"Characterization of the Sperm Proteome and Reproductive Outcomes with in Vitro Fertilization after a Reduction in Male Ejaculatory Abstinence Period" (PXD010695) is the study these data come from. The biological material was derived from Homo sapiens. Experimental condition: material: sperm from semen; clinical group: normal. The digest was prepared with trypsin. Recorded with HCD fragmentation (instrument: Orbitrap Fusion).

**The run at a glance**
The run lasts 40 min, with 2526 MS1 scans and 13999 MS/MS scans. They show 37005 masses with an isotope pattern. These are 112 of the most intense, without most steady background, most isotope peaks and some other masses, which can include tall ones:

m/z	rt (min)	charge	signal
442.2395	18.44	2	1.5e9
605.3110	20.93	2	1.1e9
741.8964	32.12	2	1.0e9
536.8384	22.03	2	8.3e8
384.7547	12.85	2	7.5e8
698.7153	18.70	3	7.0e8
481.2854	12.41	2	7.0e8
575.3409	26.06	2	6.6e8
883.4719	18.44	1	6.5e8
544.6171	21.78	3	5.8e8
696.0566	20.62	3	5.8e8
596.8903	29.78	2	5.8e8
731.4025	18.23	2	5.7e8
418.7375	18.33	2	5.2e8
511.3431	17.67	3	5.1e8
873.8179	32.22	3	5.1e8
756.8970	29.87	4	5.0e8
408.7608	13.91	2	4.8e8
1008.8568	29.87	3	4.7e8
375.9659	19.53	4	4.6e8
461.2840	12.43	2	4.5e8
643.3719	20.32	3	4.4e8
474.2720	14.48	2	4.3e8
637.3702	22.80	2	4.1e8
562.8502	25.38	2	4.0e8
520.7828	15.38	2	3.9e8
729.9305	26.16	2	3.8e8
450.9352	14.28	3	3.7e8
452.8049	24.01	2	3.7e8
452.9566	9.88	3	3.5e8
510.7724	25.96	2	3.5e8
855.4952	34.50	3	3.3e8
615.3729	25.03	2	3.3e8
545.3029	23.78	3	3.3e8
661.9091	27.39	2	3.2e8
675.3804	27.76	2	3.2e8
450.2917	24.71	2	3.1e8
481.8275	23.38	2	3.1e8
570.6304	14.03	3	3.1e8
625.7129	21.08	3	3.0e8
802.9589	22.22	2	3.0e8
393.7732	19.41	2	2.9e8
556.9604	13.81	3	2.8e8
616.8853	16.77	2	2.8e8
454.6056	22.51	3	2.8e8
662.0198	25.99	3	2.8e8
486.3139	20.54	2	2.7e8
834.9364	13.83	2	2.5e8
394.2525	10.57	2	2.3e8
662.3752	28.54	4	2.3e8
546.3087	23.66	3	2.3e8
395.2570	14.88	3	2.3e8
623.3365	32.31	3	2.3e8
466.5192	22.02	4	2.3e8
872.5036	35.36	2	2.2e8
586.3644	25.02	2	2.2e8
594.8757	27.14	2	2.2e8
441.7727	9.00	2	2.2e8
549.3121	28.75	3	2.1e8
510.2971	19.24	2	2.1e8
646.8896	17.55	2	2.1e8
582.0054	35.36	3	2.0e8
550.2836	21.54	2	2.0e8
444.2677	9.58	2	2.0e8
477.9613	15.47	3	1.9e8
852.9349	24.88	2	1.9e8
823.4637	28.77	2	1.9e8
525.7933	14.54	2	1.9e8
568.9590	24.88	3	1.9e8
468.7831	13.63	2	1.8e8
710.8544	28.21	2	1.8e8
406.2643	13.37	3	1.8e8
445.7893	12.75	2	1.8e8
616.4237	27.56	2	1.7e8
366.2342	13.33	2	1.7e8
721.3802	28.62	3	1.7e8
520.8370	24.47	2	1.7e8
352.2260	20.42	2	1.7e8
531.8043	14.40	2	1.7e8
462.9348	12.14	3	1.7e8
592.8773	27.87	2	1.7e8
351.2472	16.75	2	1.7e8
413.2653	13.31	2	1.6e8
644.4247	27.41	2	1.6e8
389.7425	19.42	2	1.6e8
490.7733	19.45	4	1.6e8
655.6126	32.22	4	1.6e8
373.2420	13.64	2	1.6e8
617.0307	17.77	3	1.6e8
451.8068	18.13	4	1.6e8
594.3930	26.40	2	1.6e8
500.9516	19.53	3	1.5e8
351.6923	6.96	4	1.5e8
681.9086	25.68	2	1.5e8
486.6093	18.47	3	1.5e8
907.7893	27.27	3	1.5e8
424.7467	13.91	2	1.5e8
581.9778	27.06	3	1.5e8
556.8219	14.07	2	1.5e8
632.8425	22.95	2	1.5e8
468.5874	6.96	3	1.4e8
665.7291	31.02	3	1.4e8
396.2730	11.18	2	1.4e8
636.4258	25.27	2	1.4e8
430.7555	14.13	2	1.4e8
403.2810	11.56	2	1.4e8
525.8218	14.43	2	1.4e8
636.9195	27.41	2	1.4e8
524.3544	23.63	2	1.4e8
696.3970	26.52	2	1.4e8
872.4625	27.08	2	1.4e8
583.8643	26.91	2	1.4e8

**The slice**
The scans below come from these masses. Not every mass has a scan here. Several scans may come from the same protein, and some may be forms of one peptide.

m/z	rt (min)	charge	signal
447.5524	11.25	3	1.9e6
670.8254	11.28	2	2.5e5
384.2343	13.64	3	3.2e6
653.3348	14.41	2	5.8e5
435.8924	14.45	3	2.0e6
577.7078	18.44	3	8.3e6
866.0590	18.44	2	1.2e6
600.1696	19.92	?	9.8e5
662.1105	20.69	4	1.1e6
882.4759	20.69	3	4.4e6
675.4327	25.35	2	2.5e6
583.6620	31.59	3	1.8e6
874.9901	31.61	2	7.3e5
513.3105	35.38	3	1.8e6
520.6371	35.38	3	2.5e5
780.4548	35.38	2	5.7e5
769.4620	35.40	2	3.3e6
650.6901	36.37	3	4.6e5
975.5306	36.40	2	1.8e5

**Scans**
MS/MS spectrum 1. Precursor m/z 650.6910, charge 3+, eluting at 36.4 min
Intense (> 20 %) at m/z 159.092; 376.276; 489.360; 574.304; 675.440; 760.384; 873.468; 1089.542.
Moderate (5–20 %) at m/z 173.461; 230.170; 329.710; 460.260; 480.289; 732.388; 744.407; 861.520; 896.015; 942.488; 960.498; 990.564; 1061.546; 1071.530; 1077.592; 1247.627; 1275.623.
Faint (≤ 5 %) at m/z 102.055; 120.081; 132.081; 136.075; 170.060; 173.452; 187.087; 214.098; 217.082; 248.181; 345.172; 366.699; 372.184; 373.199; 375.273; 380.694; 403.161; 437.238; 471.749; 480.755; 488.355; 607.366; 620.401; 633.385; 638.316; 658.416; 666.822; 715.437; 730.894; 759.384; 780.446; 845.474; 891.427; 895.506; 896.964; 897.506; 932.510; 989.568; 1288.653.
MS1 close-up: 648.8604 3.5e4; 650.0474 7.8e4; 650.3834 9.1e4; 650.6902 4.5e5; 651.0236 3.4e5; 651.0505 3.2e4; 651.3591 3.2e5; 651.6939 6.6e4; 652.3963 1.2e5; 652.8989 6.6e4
Matched peaks: y(1)+ (376.276) | y(2)+ (489.360) | y(3)+ (675.440) | y(4)+ (861.520) | y(5)+ (990.564) | y(6)+ (1077.592) | b(2)+ (460.260) | b(3)+ (574.304) | b(4)+ (760.384) | b(5)+ (873.468) | b(6)+ (960.498) | b(7)+ (1089.542) | b(8)+ (1275.623) | y(3)-NH3+ (658.416) | y(3)-NH3++ (329.710) | b(6)-H2O+ (942.488) | b(7)-H2O+ (1071.530) | a(4)+ (732.388) | a(5)+ (845.474) | a(6)+ (932.510) | a(7)+ (1061.546) | a(8)+ (1247.627) | internal SE (217.082) | internal SEW (403.161) | E immonium (102.055) | W immonium (159.092) | tag ion (230.170)
Best candidate: (tmt)-TENWLSEWWLK(tmt)
Conf.: very strong, 99%
Alternatives: none in contention

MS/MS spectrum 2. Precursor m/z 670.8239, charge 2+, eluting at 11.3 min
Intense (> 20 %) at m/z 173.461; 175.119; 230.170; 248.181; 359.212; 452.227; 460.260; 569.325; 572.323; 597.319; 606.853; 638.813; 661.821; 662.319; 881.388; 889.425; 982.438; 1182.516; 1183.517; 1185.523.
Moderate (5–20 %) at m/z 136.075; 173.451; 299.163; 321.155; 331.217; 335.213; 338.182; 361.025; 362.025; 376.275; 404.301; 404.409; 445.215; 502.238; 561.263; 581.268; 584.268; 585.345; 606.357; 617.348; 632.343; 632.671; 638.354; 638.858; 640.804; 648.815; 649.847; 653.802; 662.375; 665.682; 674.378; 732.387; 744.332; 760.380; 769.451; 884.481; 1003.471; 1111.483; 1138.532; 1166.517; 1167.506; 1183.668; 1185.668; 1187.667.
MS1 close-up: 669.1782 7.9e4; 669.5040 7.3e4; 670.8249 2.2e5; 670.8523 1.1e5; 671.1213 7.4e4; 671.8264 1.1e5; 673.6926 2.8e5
Matched peaks: y(1)+ (175.119) | y(2)+ (338.182) | y(3)+ (452.227) | y(4)+ (581.268) | y(5)+ (744.332) | y(6)+ (881.388) | y(7)+ (982.438) | b(1)+ (359.212) | b(2)+ (460.260) | b(3)+ (597.319) | b(4)+ (760.380) | b(5)+ (889.425) | b(5)++ (445.215) | b(6)+ (1003.471) | b(6)++ (502.238) | y(2)-NH3+ (321.155) | a(1)+ (331.217) | a(3)+ (569.325) | a(4)+ (732.387) | precursor-H2O++ (661.821) | Y immonium (136.075) | tag ion (230.170) | precursor-H2O++ M+1 (662.319)
Best candidate: (tmt)-ETHYENYR
Conf.: very strong, 99%
Alternatives: none in contention

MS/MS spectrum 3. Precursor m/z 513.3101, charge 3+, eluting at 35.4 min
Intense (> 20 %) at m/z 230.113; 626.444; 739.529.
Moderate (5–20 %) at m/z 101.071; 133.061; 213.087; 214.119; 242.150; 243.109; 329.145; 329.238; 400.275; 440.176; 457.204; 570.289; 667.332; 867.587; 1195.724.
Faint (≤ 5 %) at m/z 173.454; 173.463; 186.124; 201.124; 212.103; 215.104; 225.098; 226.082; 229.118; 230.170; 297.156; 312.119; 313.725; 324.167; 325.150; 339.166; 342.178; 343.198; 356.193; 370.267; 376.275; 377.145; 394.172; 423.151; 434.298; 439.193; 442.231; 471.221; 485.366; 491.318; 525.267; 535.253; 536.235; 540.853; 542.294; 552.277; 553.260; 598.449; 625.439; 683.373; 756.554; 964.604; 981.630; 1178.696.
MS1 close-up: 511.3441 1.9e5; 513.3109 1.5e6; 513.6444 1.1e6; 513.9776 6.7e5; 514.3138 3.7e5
Matched peaks: y(1)+ (133.061) | y(2)+ (230.113) | y(3)+ (343.198) | b(1)+ (329.238) | b(2)+ (400.275) | b(4)+ (626.444) | b(5)+ (739.529) | b(6)+ (867.587) | b(7)+ (981.630) | b(9)+ (1195.724) | y(2)-H2O+ (212.103) | y(2)-NH3+ (213.087) | b(7)-NH3+ (964.604) | b(9)-NH3+ (1178.696) | a(3)+ (485.366) | a(4)+ (598.449) | internal NV-CO (186.124) | internal DL-CO (201.124) | internal NV (214.119) | internal VD (215.104) | internal DL (229.118) | internal LQ (242.150) | internal QN (243.109) | internal NVD (329.145) | internal QNV (342.178) | internal LQN (356.193) | internal NVDL (442.231) | internal QNVD (457.204) | Q immonium (101.071) | tag ion (230.170)
Best candidate: (tmt)-VALILQNVDLPN
Conf.: very strong, 99%
Alternatives: none in contention

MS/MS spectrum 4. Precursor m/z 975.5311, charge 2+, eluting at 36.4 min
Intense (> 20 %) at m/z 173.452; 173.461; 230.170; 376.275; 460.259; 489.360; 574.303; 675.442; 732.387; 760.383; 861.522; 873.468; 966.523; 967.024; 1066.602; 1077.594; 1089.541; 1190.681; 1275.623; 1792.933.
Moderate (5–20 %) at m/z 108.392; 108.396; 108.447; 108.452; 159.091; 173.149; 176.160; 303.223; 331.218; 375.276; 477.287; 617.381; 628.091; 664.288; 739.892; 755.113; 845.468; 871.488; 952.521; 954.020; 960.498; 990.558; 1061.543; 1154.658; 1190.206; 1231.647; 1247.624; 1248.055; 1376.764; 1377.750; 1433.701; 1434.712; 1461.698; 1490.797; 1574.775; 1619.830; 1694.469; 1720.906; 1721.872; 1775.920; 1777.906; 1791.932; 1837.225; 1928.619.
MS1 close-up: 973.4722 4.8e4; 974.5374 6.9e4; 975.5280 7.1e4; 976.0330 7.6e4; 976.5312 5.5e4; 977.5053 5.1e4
The same neutral mass as scan 1, in a different charge state and at about the same time. Shared peaks include scan 1's b(7)+, b(8)+, y(1)+, y(2)+, y(3)+, y(4)+, y(5)+ and y(6)+.
Matched peaks: y(1)+ (376.275) | y(2)+ (489.360) | y(3)+ (675.442) | y(4)+ (861.522) | y(5)+ (990.558) | y(6)+ (1077.594) | y(7)+ (1190.681) | y(8)+ (1376.764) | y(9)+ (1490.797) | y(10)+ (1619.830) | b(1)+ (331.218) | b(2)+ (460.259) | b(3)+ (574.303) | b(4)+ (760.383) | b(5)+ (873.468) | b(6)+ (960.498) | b(7)+ (1089.541) | b(8)+ (1275.623) | b(9)+ (1461.698) | b(10)+ (1574.775) | a(1)+ (303.223) | a(4)+ (732.387) | a(5)+ (845.468) | a(7)+ (1061.543) | a(8)+ (1247.624) | a(9)+ (1433.701) | precursor-H2O++ (966.523) | precursor-NH3++ (967.024) | W immonium (159.091) | tag ion (230.170)
Best candidate: (tmt)-TENWLSEWWLK(tmt)
Conf.: very strong, 99%
Alternatives: none in contention

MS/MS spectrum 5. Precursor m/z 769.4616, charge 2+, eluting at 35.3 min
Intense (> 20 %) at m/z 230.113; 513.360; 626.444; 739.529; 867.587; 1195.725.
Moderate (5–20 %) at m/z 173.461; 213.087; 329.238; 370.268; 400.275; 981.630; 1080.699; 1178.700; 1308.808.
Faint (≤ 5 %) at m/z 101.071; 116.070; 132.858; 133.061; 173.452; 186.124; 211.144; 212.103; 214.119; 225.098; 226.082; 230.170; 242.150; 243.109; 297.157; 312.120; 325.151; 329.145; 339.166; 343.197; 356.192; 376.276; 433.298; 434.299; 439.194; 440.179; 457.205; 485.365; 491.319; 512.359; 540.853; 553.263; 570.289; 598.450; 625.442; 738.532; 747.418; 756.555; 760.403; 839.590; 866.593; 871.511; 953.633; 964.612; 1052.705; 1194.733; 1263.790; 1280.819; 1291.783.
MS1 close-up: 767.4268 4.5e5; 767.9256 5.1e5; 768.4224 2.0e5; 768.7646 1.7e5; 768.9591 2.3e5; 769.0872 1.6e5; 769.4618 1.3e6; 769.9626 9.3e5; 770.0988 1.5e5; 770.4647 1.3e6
The same neutral mass as scan 3, at another charge and at about the same time. Recurring here: scan 3's b(4)+, b(5)+, b(6)+, b(7)+, b(9)+, y(1)+, y(2)+ and y(3)+.
Matched peaks: y(1)+ (133.061) | y(2)+ (230.113) | y(3)+ (343.197) | b(1)+ (329.238) | b(2)+ (400.275) | b(3)+ (513.360) | b(4)+ (626.444) | b(5)+ (739.529) | b(6)+ (867.587) | b(7)+ (981.630) | b(8)+ (1080.699) | b(9)+ (1195.725) | b(10)+ (1308.808) | y(2)-H2O+ (212.103) | y(2)-NH3+ (213.087) | b(7)-NH3+ (964.612) | b(9)-NH3+ (1178.700) | b(10)-NH3+ (1291.783) | a(3)+ (485.365) | a(4)+ (598.450) | a(6)+ (839.590) | a(7)+ (953.633) | a(8)+ (1052.705) | a(10)+ (1280.819) | internal NV-CO (186.124) | internal LP (211.144) | internal NV (214.119) | internal LQ (242.150) | internal QN (243.109) | internal NVD (329.145) | internal LQN (356.192) | internal QNVD (457.205) | Q immonium (101.071) | tag ion (230.170)
Best candidate: (tmt)-VALILQNVDLPN
Conf.: very strong, 99%
Alternatives: none in contention

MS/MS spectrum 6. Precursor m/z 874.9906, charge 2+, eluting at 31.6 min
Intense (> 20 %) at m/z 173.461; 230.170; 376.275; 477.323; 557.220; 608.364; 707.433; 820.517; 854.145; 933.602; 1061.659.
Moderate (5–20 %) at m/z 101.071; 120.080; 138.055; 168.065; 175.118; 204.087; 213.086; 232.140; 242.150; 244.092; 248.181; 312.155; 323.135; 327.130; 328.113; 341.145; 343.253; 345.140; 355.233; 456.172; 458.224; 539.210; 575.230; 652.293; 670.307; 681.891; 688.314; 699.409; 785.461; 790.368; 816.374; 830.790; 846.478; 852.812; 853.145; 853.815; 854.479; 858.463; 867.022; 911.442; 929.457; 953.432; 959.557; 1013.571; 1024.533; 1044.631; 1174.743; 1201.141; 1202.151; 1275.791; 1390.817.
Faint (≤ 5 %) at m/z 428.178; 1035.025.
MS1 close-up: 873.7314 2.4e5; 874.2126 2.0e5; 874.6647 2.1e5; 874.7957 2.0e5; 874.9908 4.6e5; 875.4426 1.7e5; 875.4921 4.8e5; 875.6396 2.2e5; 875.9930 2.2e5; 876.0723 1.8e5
Matched peaks: y(1)+ (376.275) | y(2)+ (477.323) | y(3)+ (608.364) | y(4)+ (707.433) | y(5)+ (820.517) | y(6)+ (933.602) | y(7)+ (1061.659) | y(8)+ (1174.743) | y(9)+ (1275.791) | y(10)+ (1390.817) | b(5)+ (575.230) | b(6)+ (688.314) | b(7)+ (816.374) | b(8)+ (929.457) | y(7)-NH3+ (1044.631) | b(2)-H2O+ (213.086) | b(3)-H2O+ (341.145) | b(4)-H2O+ (456.172) | b(5)-H2O+ (557.220) | b(6)-H2O+ (670.307) | b(8)-H2O+ (911.442) | b(9)-H2O+ (1024.533) | internal LQ (242.150) | internal QD (244.092) | internal TQD-H2O (327.130) | internal TQD (345.140) | internal LQL (355.233) | internal QDTL (458.224) | Q immonium (101.071) | tag ion (230.170)
Best candidate: ETQDTLQLLVMTK(tmt)
Conf.: very strong, 99%
Alternatives: none in contention

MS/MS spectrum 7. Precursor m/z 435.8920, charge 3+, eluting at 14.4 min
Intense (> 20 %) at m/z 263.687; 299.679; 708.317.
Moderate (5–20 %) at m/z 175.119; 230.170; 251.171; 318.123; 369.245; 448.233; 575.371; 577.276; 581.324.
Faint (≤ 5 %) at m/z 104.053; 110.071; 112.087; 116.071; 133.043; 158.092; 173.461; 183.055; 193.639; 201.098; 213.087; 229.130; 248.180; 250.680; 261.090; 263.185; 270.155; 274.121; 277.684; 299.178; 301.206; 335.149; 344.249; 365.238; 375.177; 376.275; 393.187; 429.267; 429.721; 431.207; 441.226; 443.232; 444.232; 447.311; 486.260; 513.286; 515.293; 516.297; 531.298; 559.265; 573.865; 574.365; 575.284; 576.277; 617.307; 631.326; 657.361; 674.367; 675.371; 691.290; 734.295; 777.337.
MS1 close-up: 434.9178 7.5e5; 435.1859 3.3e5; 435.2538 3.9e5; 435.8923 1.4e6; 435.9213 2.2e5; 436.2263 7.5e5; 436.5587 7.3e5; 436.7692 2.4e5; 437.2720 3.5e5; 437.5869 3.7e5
Matched peaks: y(1)+ (175.119) | y(2)+ (335.149) | y(3)+ (448.233) | y(4)+ (577.276) | y(5)+ (708.317) | b(1)++ (193.639) | b(3)++ (299.679) | b(5)++ (429.721) | b(6)++ (486.260) | y(1)-NH3+ (158.092) | y(2)-NH3+ (318.123) | y(3)-NH3+ (431.207) | y(4)-H2O+ (559.265) | y(5)-NH3+ (691.290) | b(3)-NH3+ (581.324) | internal PN(deam) (213.087) | internal ME (261.090) | internal LC(cam) (274.121) | M immonium (104.053) | R-NH3 immonium (112.087) | C(cam) immonium (133.043) | tag ion (230.170)
Best candidate: (tmt)-RPN(deam)MELC(cam)R
Conf.: very strong, 99%
Alternatives: none in contention

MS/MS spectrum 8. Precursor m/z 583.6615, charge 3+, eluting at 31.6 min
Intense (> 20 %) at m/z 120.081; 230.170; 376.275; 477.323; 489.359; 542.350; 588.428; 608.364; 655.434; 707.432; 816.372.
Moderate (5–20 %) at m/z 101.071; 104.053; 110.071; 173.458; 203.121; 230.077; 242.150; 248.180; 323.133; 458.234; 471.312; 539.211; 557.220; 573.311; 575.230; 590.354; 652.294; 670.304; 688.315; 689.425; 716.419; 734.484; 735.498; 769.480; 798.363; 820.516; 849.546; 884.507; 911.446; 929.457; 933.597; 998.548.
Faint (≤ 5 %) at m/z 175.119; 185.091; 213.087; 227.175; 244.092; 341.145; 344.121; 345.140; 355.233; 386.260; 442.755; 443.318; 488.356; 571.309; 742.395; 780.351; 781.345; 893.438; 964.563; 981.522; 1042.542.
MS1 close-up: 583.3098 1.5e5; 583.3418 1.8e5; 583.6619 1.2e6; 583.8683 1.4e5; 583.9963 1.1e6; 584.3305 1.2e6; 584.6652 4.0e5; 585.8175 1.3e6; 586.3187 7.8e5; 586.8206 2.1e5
Same neutral mass as scan 6, in a different charge state and at about the same time. Shared peaks include scan 6's b(7)+, b(8)+, y(1)+, y(2)+, y(3)+, y(4)+, y(5)+ and y(6)+.
Matched peaks: y(1)+ (376.275) | y(2)+ (477.323) | y(3)+ (608.364) | y(4)+ (707.432) | y(5)+ (820.516) | y(6)+ (933.597) | b(5)+ (575.230) | b(6)+ (688.315) | b(7)+ (816.372) | b(8)+ (929.457) | b(9)+ (1042.542) | y(3)-H2O+ (590.354) | y(4)-H2O+ (689.425) | b(2)-H2O+ (213.087) | b(3)-H2O+ (341.145) | b(5)-H2O+ (557.220) | b(6)-H2O+ (670.304) | b(7)-H2O+ (798.363) | b(8)-H2O+ (911.446) | internal LL (227.175) | internal LQ (242.150) | internal QD (244.092) | internal TQD (345.140) | internal LQL (355.233) | Q immonium (101.071) | M immonium (104.053) | tag ion (230.170)
Best candidate: ETQDTLQLLVMTK(tmt)
Conf.: very strong, 99%
Alternatives: none in contention

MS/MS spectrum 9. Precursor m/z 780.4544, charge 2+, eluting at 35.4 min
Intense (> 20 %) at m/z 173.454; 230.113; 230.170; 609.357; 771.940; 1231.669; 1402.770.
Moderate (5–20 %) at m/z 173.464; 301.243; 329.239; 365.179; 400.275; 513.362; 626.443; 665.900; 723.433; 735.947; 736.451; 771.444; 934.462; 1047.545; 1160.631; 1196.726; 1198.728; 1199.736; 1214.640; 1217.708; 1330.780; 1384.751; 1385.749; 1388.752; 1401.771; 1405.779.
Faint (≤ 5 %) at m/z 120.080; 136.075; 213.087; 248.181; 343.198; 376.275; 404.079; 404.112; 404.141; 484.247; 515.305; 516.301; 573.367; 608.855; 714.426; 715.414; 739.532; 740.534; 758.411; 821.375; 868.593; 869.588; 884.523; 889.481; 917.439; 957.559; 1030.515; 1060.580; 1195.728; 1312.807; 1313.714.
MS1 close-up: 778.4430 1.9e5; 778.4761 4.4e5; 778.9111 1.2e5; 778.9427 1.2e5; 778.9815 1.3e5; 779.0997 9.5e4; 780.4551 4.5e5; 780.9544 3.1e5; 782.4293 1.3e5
Against scan 5, the neutral mass is about 21.99 Da heavier. Recurring here: scan 5's b(1)+, b(2)+, b(3)+, b(4)+, b(5)+, y(2)+ and y(3)+. Moved by the same mass: scan 5's b(9)+ to 1217.708, b(10)+ to 1330.780.
Matched peaks: y(2)+ (230.113) | y(3)+ (343.198) | y(7)+ (821.375) | y(8)+ (934.462) | y(9)+ (1047.545) | y(10)+ (1160.631) | y(11)+ (1231.669) | b(1)+ (329.239) | b(2)+ (400.275) | b(3)+ (513.362) | b(4)+ (626.443) | b(5)+ (739.532) | b(9)+ (1217.708) | b(10)+ (1330.780) | y(2)-NH3+ (213.087) | y(8)-NH3+ (917.439) | y(9)-NH3+ (1030.515) | y(11)-NH3+ (1214.640) | a(1)+ (301.243) | precursor-H2O++ (771.444) | precursor-NH3++ (771.940) | tag ion (230.170)
Best candidate: (tmt)-VALILQNVDLPN, carrying a sodium ion in place of a proton (+21.982 Da) at an undetermined site
Conf.: strong, 90%
Alternatives: none in contention

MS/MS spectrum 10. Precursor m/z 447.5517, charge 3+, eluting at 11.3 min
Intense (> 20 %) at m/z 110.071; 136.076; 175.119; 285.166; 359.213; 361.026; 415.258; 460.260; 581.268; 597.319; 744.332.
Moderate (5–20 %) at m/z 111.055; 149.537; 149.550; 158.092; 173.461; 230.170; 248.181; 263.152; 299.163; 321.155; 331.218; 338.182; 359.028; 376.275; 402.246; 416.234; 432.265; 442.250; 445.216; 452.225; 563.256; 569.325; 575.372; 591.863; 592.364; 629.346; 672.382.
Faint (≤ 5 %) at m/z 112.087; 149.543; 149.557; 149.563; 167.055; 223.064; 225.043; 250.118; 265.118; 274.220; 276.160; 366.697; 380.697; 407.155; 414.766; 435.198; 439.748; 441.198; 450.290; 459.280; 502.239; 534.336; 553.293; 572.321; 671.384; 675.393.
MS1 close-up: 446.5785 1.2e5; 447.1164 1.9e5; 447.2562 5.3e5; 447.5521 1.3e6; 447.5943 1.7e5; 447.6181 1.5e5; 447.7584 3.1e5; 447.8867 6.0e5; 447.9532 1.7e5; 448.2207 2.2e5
Same neutral mass as scan 2, in a different charge state and at about the same time. The peaks in common include scan 2's b(3)+, b(5)++, b(6)++, y(1)+, y(2)+, y(3)+, y(4)+ and y(5)+.
Matched peaks: y(1)+ (175.119) | y(2)+ (338.182) | y(3)+ (452.225) | y(4)+ (581.268) | y(5)+ (744.332) | y(6)++ (441.198) | b(1)+ (359.213) | b(2)+ (460.260) | b(3)+ (597.319) | b(3)++ (299.163) | b(4)++ (380.697) | b(5)++ (445.216) | b(6)++ (502.239) | y(1)-NH3+ (158.092) | y(2)-NH3+ (321.155) | y(3)-NH3+ (435.198) | y(4)-H2O+ (563.256) | b(2)-H2O+ (442.250) | a(1)+ (331.218) | a(2)+ (432.265) | a(3)+ (569.325) | internal YEN (407.155) | H immonium (110.071) | R-NH3 immonium (112.087) | Y immonium (136.076) | tag ion (230.170)
Best candidate: (tmt)-ETHYENYR
Conf.: very strong, 99%
Alternatives: none in contention

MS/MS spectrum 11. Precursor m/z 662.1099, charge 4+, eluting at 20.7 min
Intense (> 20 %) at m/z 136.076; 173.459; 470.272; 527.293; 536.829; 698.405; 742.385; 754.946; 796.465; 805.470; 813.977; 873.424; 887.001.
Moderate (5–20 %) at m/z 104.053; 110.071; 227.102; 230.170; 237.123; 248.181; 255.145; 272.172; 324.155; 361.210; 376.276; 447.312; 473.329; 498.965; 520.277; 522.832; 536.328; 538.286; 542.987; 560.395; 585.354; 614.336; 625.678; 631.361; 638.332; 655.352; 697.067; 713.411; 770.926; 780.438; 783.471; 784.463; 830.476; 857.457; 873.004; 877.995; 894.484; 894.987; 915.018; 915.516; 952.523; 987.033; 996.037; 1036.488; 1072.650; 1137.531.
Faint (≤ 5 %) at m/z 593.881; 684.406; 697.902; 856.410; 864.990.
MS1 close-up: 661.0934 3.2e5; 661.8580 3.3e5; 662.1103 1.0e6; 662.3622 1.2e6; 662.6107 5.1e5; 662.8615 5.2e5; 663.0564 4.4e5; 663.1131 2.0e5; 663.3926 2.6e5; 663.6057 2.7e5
Matched peaks: y(2)+ (272.172) | y(4)+ (470.272) | y(5)+ (527.293) | y(6)+ (655.352) | y(7)+ (742.385) | y(8)+ (873.424) | y(9)+ (1036.488) | y(10)+ (1137.531) | b(5)+ (1072.650) | b(5)++ (536.829) | b(6)++ (585.354) | b(8)++ (698.405) | b(9)++ (754.946) | b(10)++ (805.470) | b(11)++ (887.001) | b(12)++ (952.523) | b(13)++ (996.037) | y(2)-NH3+ (255.145) | y(6)-NH3+ (638.332) | b(10)-H2O++ (796.465) | b(11)-H2O++ (877.995) | b(13)-H2O++ (987.033) | internal PE (227.102) | internal PPE (324.155) | internal PPEIT (538.286) | M immonium (104.053) | Y immonium (136.076) | tag ion (230.170)
Best candidate: (tmt)-QQTQK(tmt)PPEITYMSQGPTPR
Conf.: very strong, 99%
Alternatives: none in contention

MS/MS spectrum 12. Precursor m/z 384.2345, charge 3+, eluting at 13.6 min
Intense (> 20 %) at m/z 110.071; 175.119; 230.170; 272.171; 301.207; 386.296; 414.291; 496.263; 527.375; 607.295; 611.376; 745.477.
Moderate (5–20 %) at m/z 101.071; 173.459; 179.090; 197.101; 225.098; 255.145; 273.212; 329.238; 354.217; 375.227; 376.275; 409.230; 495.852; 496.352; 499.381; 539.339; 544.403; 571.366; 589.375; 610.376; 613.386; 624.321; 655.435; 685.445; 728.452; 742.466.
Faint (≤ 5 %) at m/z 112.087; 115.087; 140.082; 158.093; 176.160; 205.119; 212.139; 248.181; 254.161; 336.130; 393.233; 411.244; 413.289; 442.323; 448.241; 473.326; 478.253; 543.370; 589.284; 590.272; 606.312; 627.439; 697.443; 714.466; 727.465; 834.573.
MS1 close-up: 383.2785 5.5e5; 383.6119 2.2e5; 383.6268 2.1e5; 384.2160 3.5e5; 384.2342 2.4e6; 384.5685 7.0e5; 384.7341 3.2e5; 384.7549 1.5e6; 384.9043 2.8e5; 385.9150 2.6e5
Matched peaks: y(1)+ (175.119) | y(2)+ (272.171) | y(3)+ (409.230) | y(3)++ (205.119) | y(4)+ (496.263) | y(5)+ (624.321) | b(1)+ (301.207) | b(2)+ (414.291) | b(3)+ (527.375) | b(4)+ (655.435) | b(5)+ (742.466) | y(1)-NH3+ (158.093) | y(2)-H2O+ (254.161) | y(2)-NH3+ (255.145) | y(4)-H2O+ (478.253) | y(5)-H2O+ (606.312) | y(5)-NH3+ (607.295) | a(1)+ (273.212) | a(2)+ (386.296) | a(3)+ (499.381) | a(4)+ (627.439) | internal SH-CO (197.101) | internal SH (225.098) | Q immonium (101.071) | H immonium (110.071) | R-NH3 immonium (112.087) | tag ion (230.170)
Best candidate: (tmt)-ALLQSHPR
Conf.: very strong, 99%
Alternatives: none in contention

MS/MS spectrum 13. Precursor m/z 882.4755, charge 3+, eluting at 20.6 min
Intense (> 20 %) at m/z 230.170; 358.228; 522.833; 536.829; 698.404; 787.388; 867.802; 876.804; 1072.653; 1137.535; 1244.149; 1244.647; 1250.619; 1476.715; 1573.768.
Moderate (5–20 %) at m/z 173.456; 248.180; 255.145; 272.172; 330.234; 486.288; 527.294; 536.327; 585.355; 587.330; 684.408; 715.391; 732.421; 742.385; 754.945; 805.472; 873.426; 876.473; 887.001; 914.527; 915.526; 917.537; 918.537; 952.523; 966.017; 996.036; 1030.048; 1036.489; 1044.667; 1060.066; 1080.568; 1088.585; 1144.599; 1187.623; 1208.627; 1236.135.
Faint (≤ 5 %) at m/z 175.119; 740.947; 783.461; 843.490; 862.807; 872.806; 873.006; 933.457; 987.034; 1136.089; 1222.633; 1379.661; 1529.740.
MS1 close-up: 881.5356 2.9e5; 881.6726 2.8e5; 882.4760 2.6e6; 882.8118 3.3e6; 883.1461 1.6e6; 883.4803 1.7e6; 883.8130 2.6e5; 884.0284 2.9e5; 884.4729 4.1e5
Same neutral mass as scan 11, in a different charge state and at about the same time. Recurring here: that scan's b(12)++, b(13)++, y(2)+, y(5)+, y(7)+, y(8)+, y(9)+ and y(10)+.
Matched peaks: y(1)+ (175.119) | y(2)+ (272.172) | y(5)+ (527.294) | y(7)+ (742.385) | y(8)+ (873.426) | y(9)+ (1036.489) | y(10)+ (1137.535) | y(11)+ (1250.619) | y(12)+ (1379.661) | y(13)+ (1476.715) | y(14)+ (1573.768) | y(14)++ (787.388) | y(15)++ (966.017) | y(16)++ (1030.048) | y(17)++ (1080.568) | y(18)++ (1144.599) | b(1)+ (358.228) | b(2)+ (486.288) | b(3)+ (587.330) | b(4)+ (715.391) | b(5)+ (1072.653) | b(5)++ (536.829) | b(6)++ (585.355) | b(8)++ (698.404) | b(9)++ (754.945) | b(10)++ (805.472) | b(11)++ (887.001) | b(12)++ (952.523) | b(13)++ (996.036) | b(14)++ (1060.066) | b(15)++ (1088.585) | b(17)++ (1187.623) | y(2)-NH3+ (255.145) | y(18)-NH3++ (1136.089) | b(13)-H2O++ (987.034) | a(1)+ (330.234) | precursor-H2O+++ (876.473) | precursor-NH3+++ (876.804) | tag ion (230.170)
Best candidate: (tmt)-QQTQK(tmt)PPEITYMSQGPTPR
Conf.: very strong, 99%
Alternatives: none in contention

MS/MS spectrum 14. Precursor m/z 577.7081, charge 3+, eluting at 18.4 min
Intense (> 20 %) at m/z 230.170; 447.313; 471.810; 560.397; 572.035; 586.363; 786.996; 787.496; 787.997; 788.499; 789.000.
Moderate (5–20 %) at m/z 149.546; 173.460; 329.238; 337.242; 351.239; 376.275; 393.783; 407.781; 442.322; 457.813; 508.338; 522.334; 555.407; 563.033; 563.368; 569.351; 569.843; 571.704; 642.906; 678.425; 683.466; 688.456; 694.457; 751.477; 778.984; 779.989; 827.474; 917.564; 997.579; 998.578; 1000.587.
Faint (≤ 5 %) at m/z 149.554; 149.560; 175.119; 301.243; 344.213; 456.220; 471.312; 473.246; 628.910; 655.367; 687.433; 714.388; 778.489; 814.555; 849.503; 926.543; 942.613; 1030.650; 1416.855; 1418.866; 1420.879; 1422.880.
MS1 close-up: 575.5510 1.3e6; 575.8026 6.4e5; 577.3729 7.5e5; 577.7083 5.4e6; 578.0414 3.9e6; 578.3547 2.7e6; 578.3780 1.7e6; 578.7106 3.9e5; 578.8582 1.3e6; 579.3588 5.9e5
Matched peaks: y(1)+ (376.275) | y(2)+ (447.313) | y(3)+ (560.397) | y(4)+ (688.456) | y(6)+ (917.564) | y(7)+ (1030.650) | y(8)++ (694.457) | b(1)+ (344.213) | b(2)++ (351.239) | b(3)+ (814.555) | b(3)++ (407.781) | b(4)+ (942.613) | b(4)++ (471.810) | b(5)++ (522.334) | b(6)++ (586.363) | b(7)++ (642.906) | b(8)++ (678.425) | b(2)-H2O+ (683.466) | precursor-H2O+++ (571.704) | precursor-NH3+++ (572.035) | tag ion (230.170)
Best candidate: (tmt)-NK(tmt)LQTQLAK(tmt)
Conf.: very strong, 99%
Alternatives: none in contention
Likely also present: (tmt)-VLIQPSNR (2+, m/z 578.36): y(1)+ (175.119) | b(2)+ (442.322) | y(4)+ (473.246) | b(3)+ (555.407) | y(6)+ (714.388) | y(7)+ (827.474)

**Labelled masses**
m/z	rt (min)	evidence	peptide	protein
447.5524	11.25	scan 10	(tmt)-ETHYENYR	SEPTIN4 (or a close relative)
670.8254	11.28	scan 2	(tmt)-ETHYENYR	SEPTIN4 (or a close relative)
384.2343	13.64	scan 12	(tmt)-ALLQSHPR	CRAT
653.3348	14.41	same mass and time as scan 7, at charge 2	(tmt)-RPN(deam)MELC(cam)R	TEKT5 (or a close relative)
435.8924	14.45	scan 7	(tmt)-RPN(deam)MELC(cam)R	TEKT5 (or a close relative)
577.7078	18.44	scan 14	(tmt)-NK(tmt)LQTQLAK(tmt)	TEKT5
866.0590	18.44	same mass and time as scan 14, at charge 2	(tmt)-NK(tmt)LQTQLAK(tmt)	TEKT5
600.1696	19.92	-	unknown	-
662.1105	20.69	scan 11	(tmt)-QQTQK(tmt)PPEITYMSQGPTPR	SEPTIN4 (or a close relative)
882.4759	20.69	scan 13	(tmt)-QQTQK(tmt)PPEITYMSQGPTPR	SEPTIN4 (or a close relative)
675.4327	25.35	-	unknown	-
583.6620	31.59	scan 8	ETQDTLQLLVMTK(tmt)	TEKT5
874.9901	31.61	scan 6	ETQDTLQLLVMTK(tmt)	TEKT5
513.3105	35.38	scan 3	(tmt)-VALILQNVDLPN	GBE1
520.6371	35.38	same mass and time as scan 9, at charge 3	(tmt)-VALILQNVDLPN with a sodium ion in place of a proton (+21.982 Da) (unlocalised)	GBE1
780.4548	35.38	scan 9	(tmt)-VALILQNVDLPN + a sodium ion in place of a proton (+21.982 Da) (site open)	GBE1
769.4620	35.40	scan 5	(tmt)-VALILQNVDLPN	GBE1
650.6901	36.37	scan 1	(tmt)-TENWLSEWWLK(tmt)	CRAT
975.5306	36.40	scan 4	(tmt)-TENWLSEWWLK(tmt)	CRAT

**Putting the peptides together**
- Scans 1, 4 and 12: 2 peptides of Carnitine O-acetyltransferase (CRAT, P43155). These scans cover residues 94-104 and 616-623 of its 626 residues.
- Scans 2, 10, 11 and 13: 2 peptides of Isoform 7 of Septin-4 (SEPTIN4, O43236-7). These scans cover residues 374-392 and 919-926 of its 996 residues. Each could also come from a close relative.
- Scans 6, 7, 8 and 14: 3 peptides of Tektin-5 (TEKT5, Q96M29). These scans cover residues 354-362, 401-408 and 435-447 of its 485 residues. 1 of the peptides could also come from a close relative.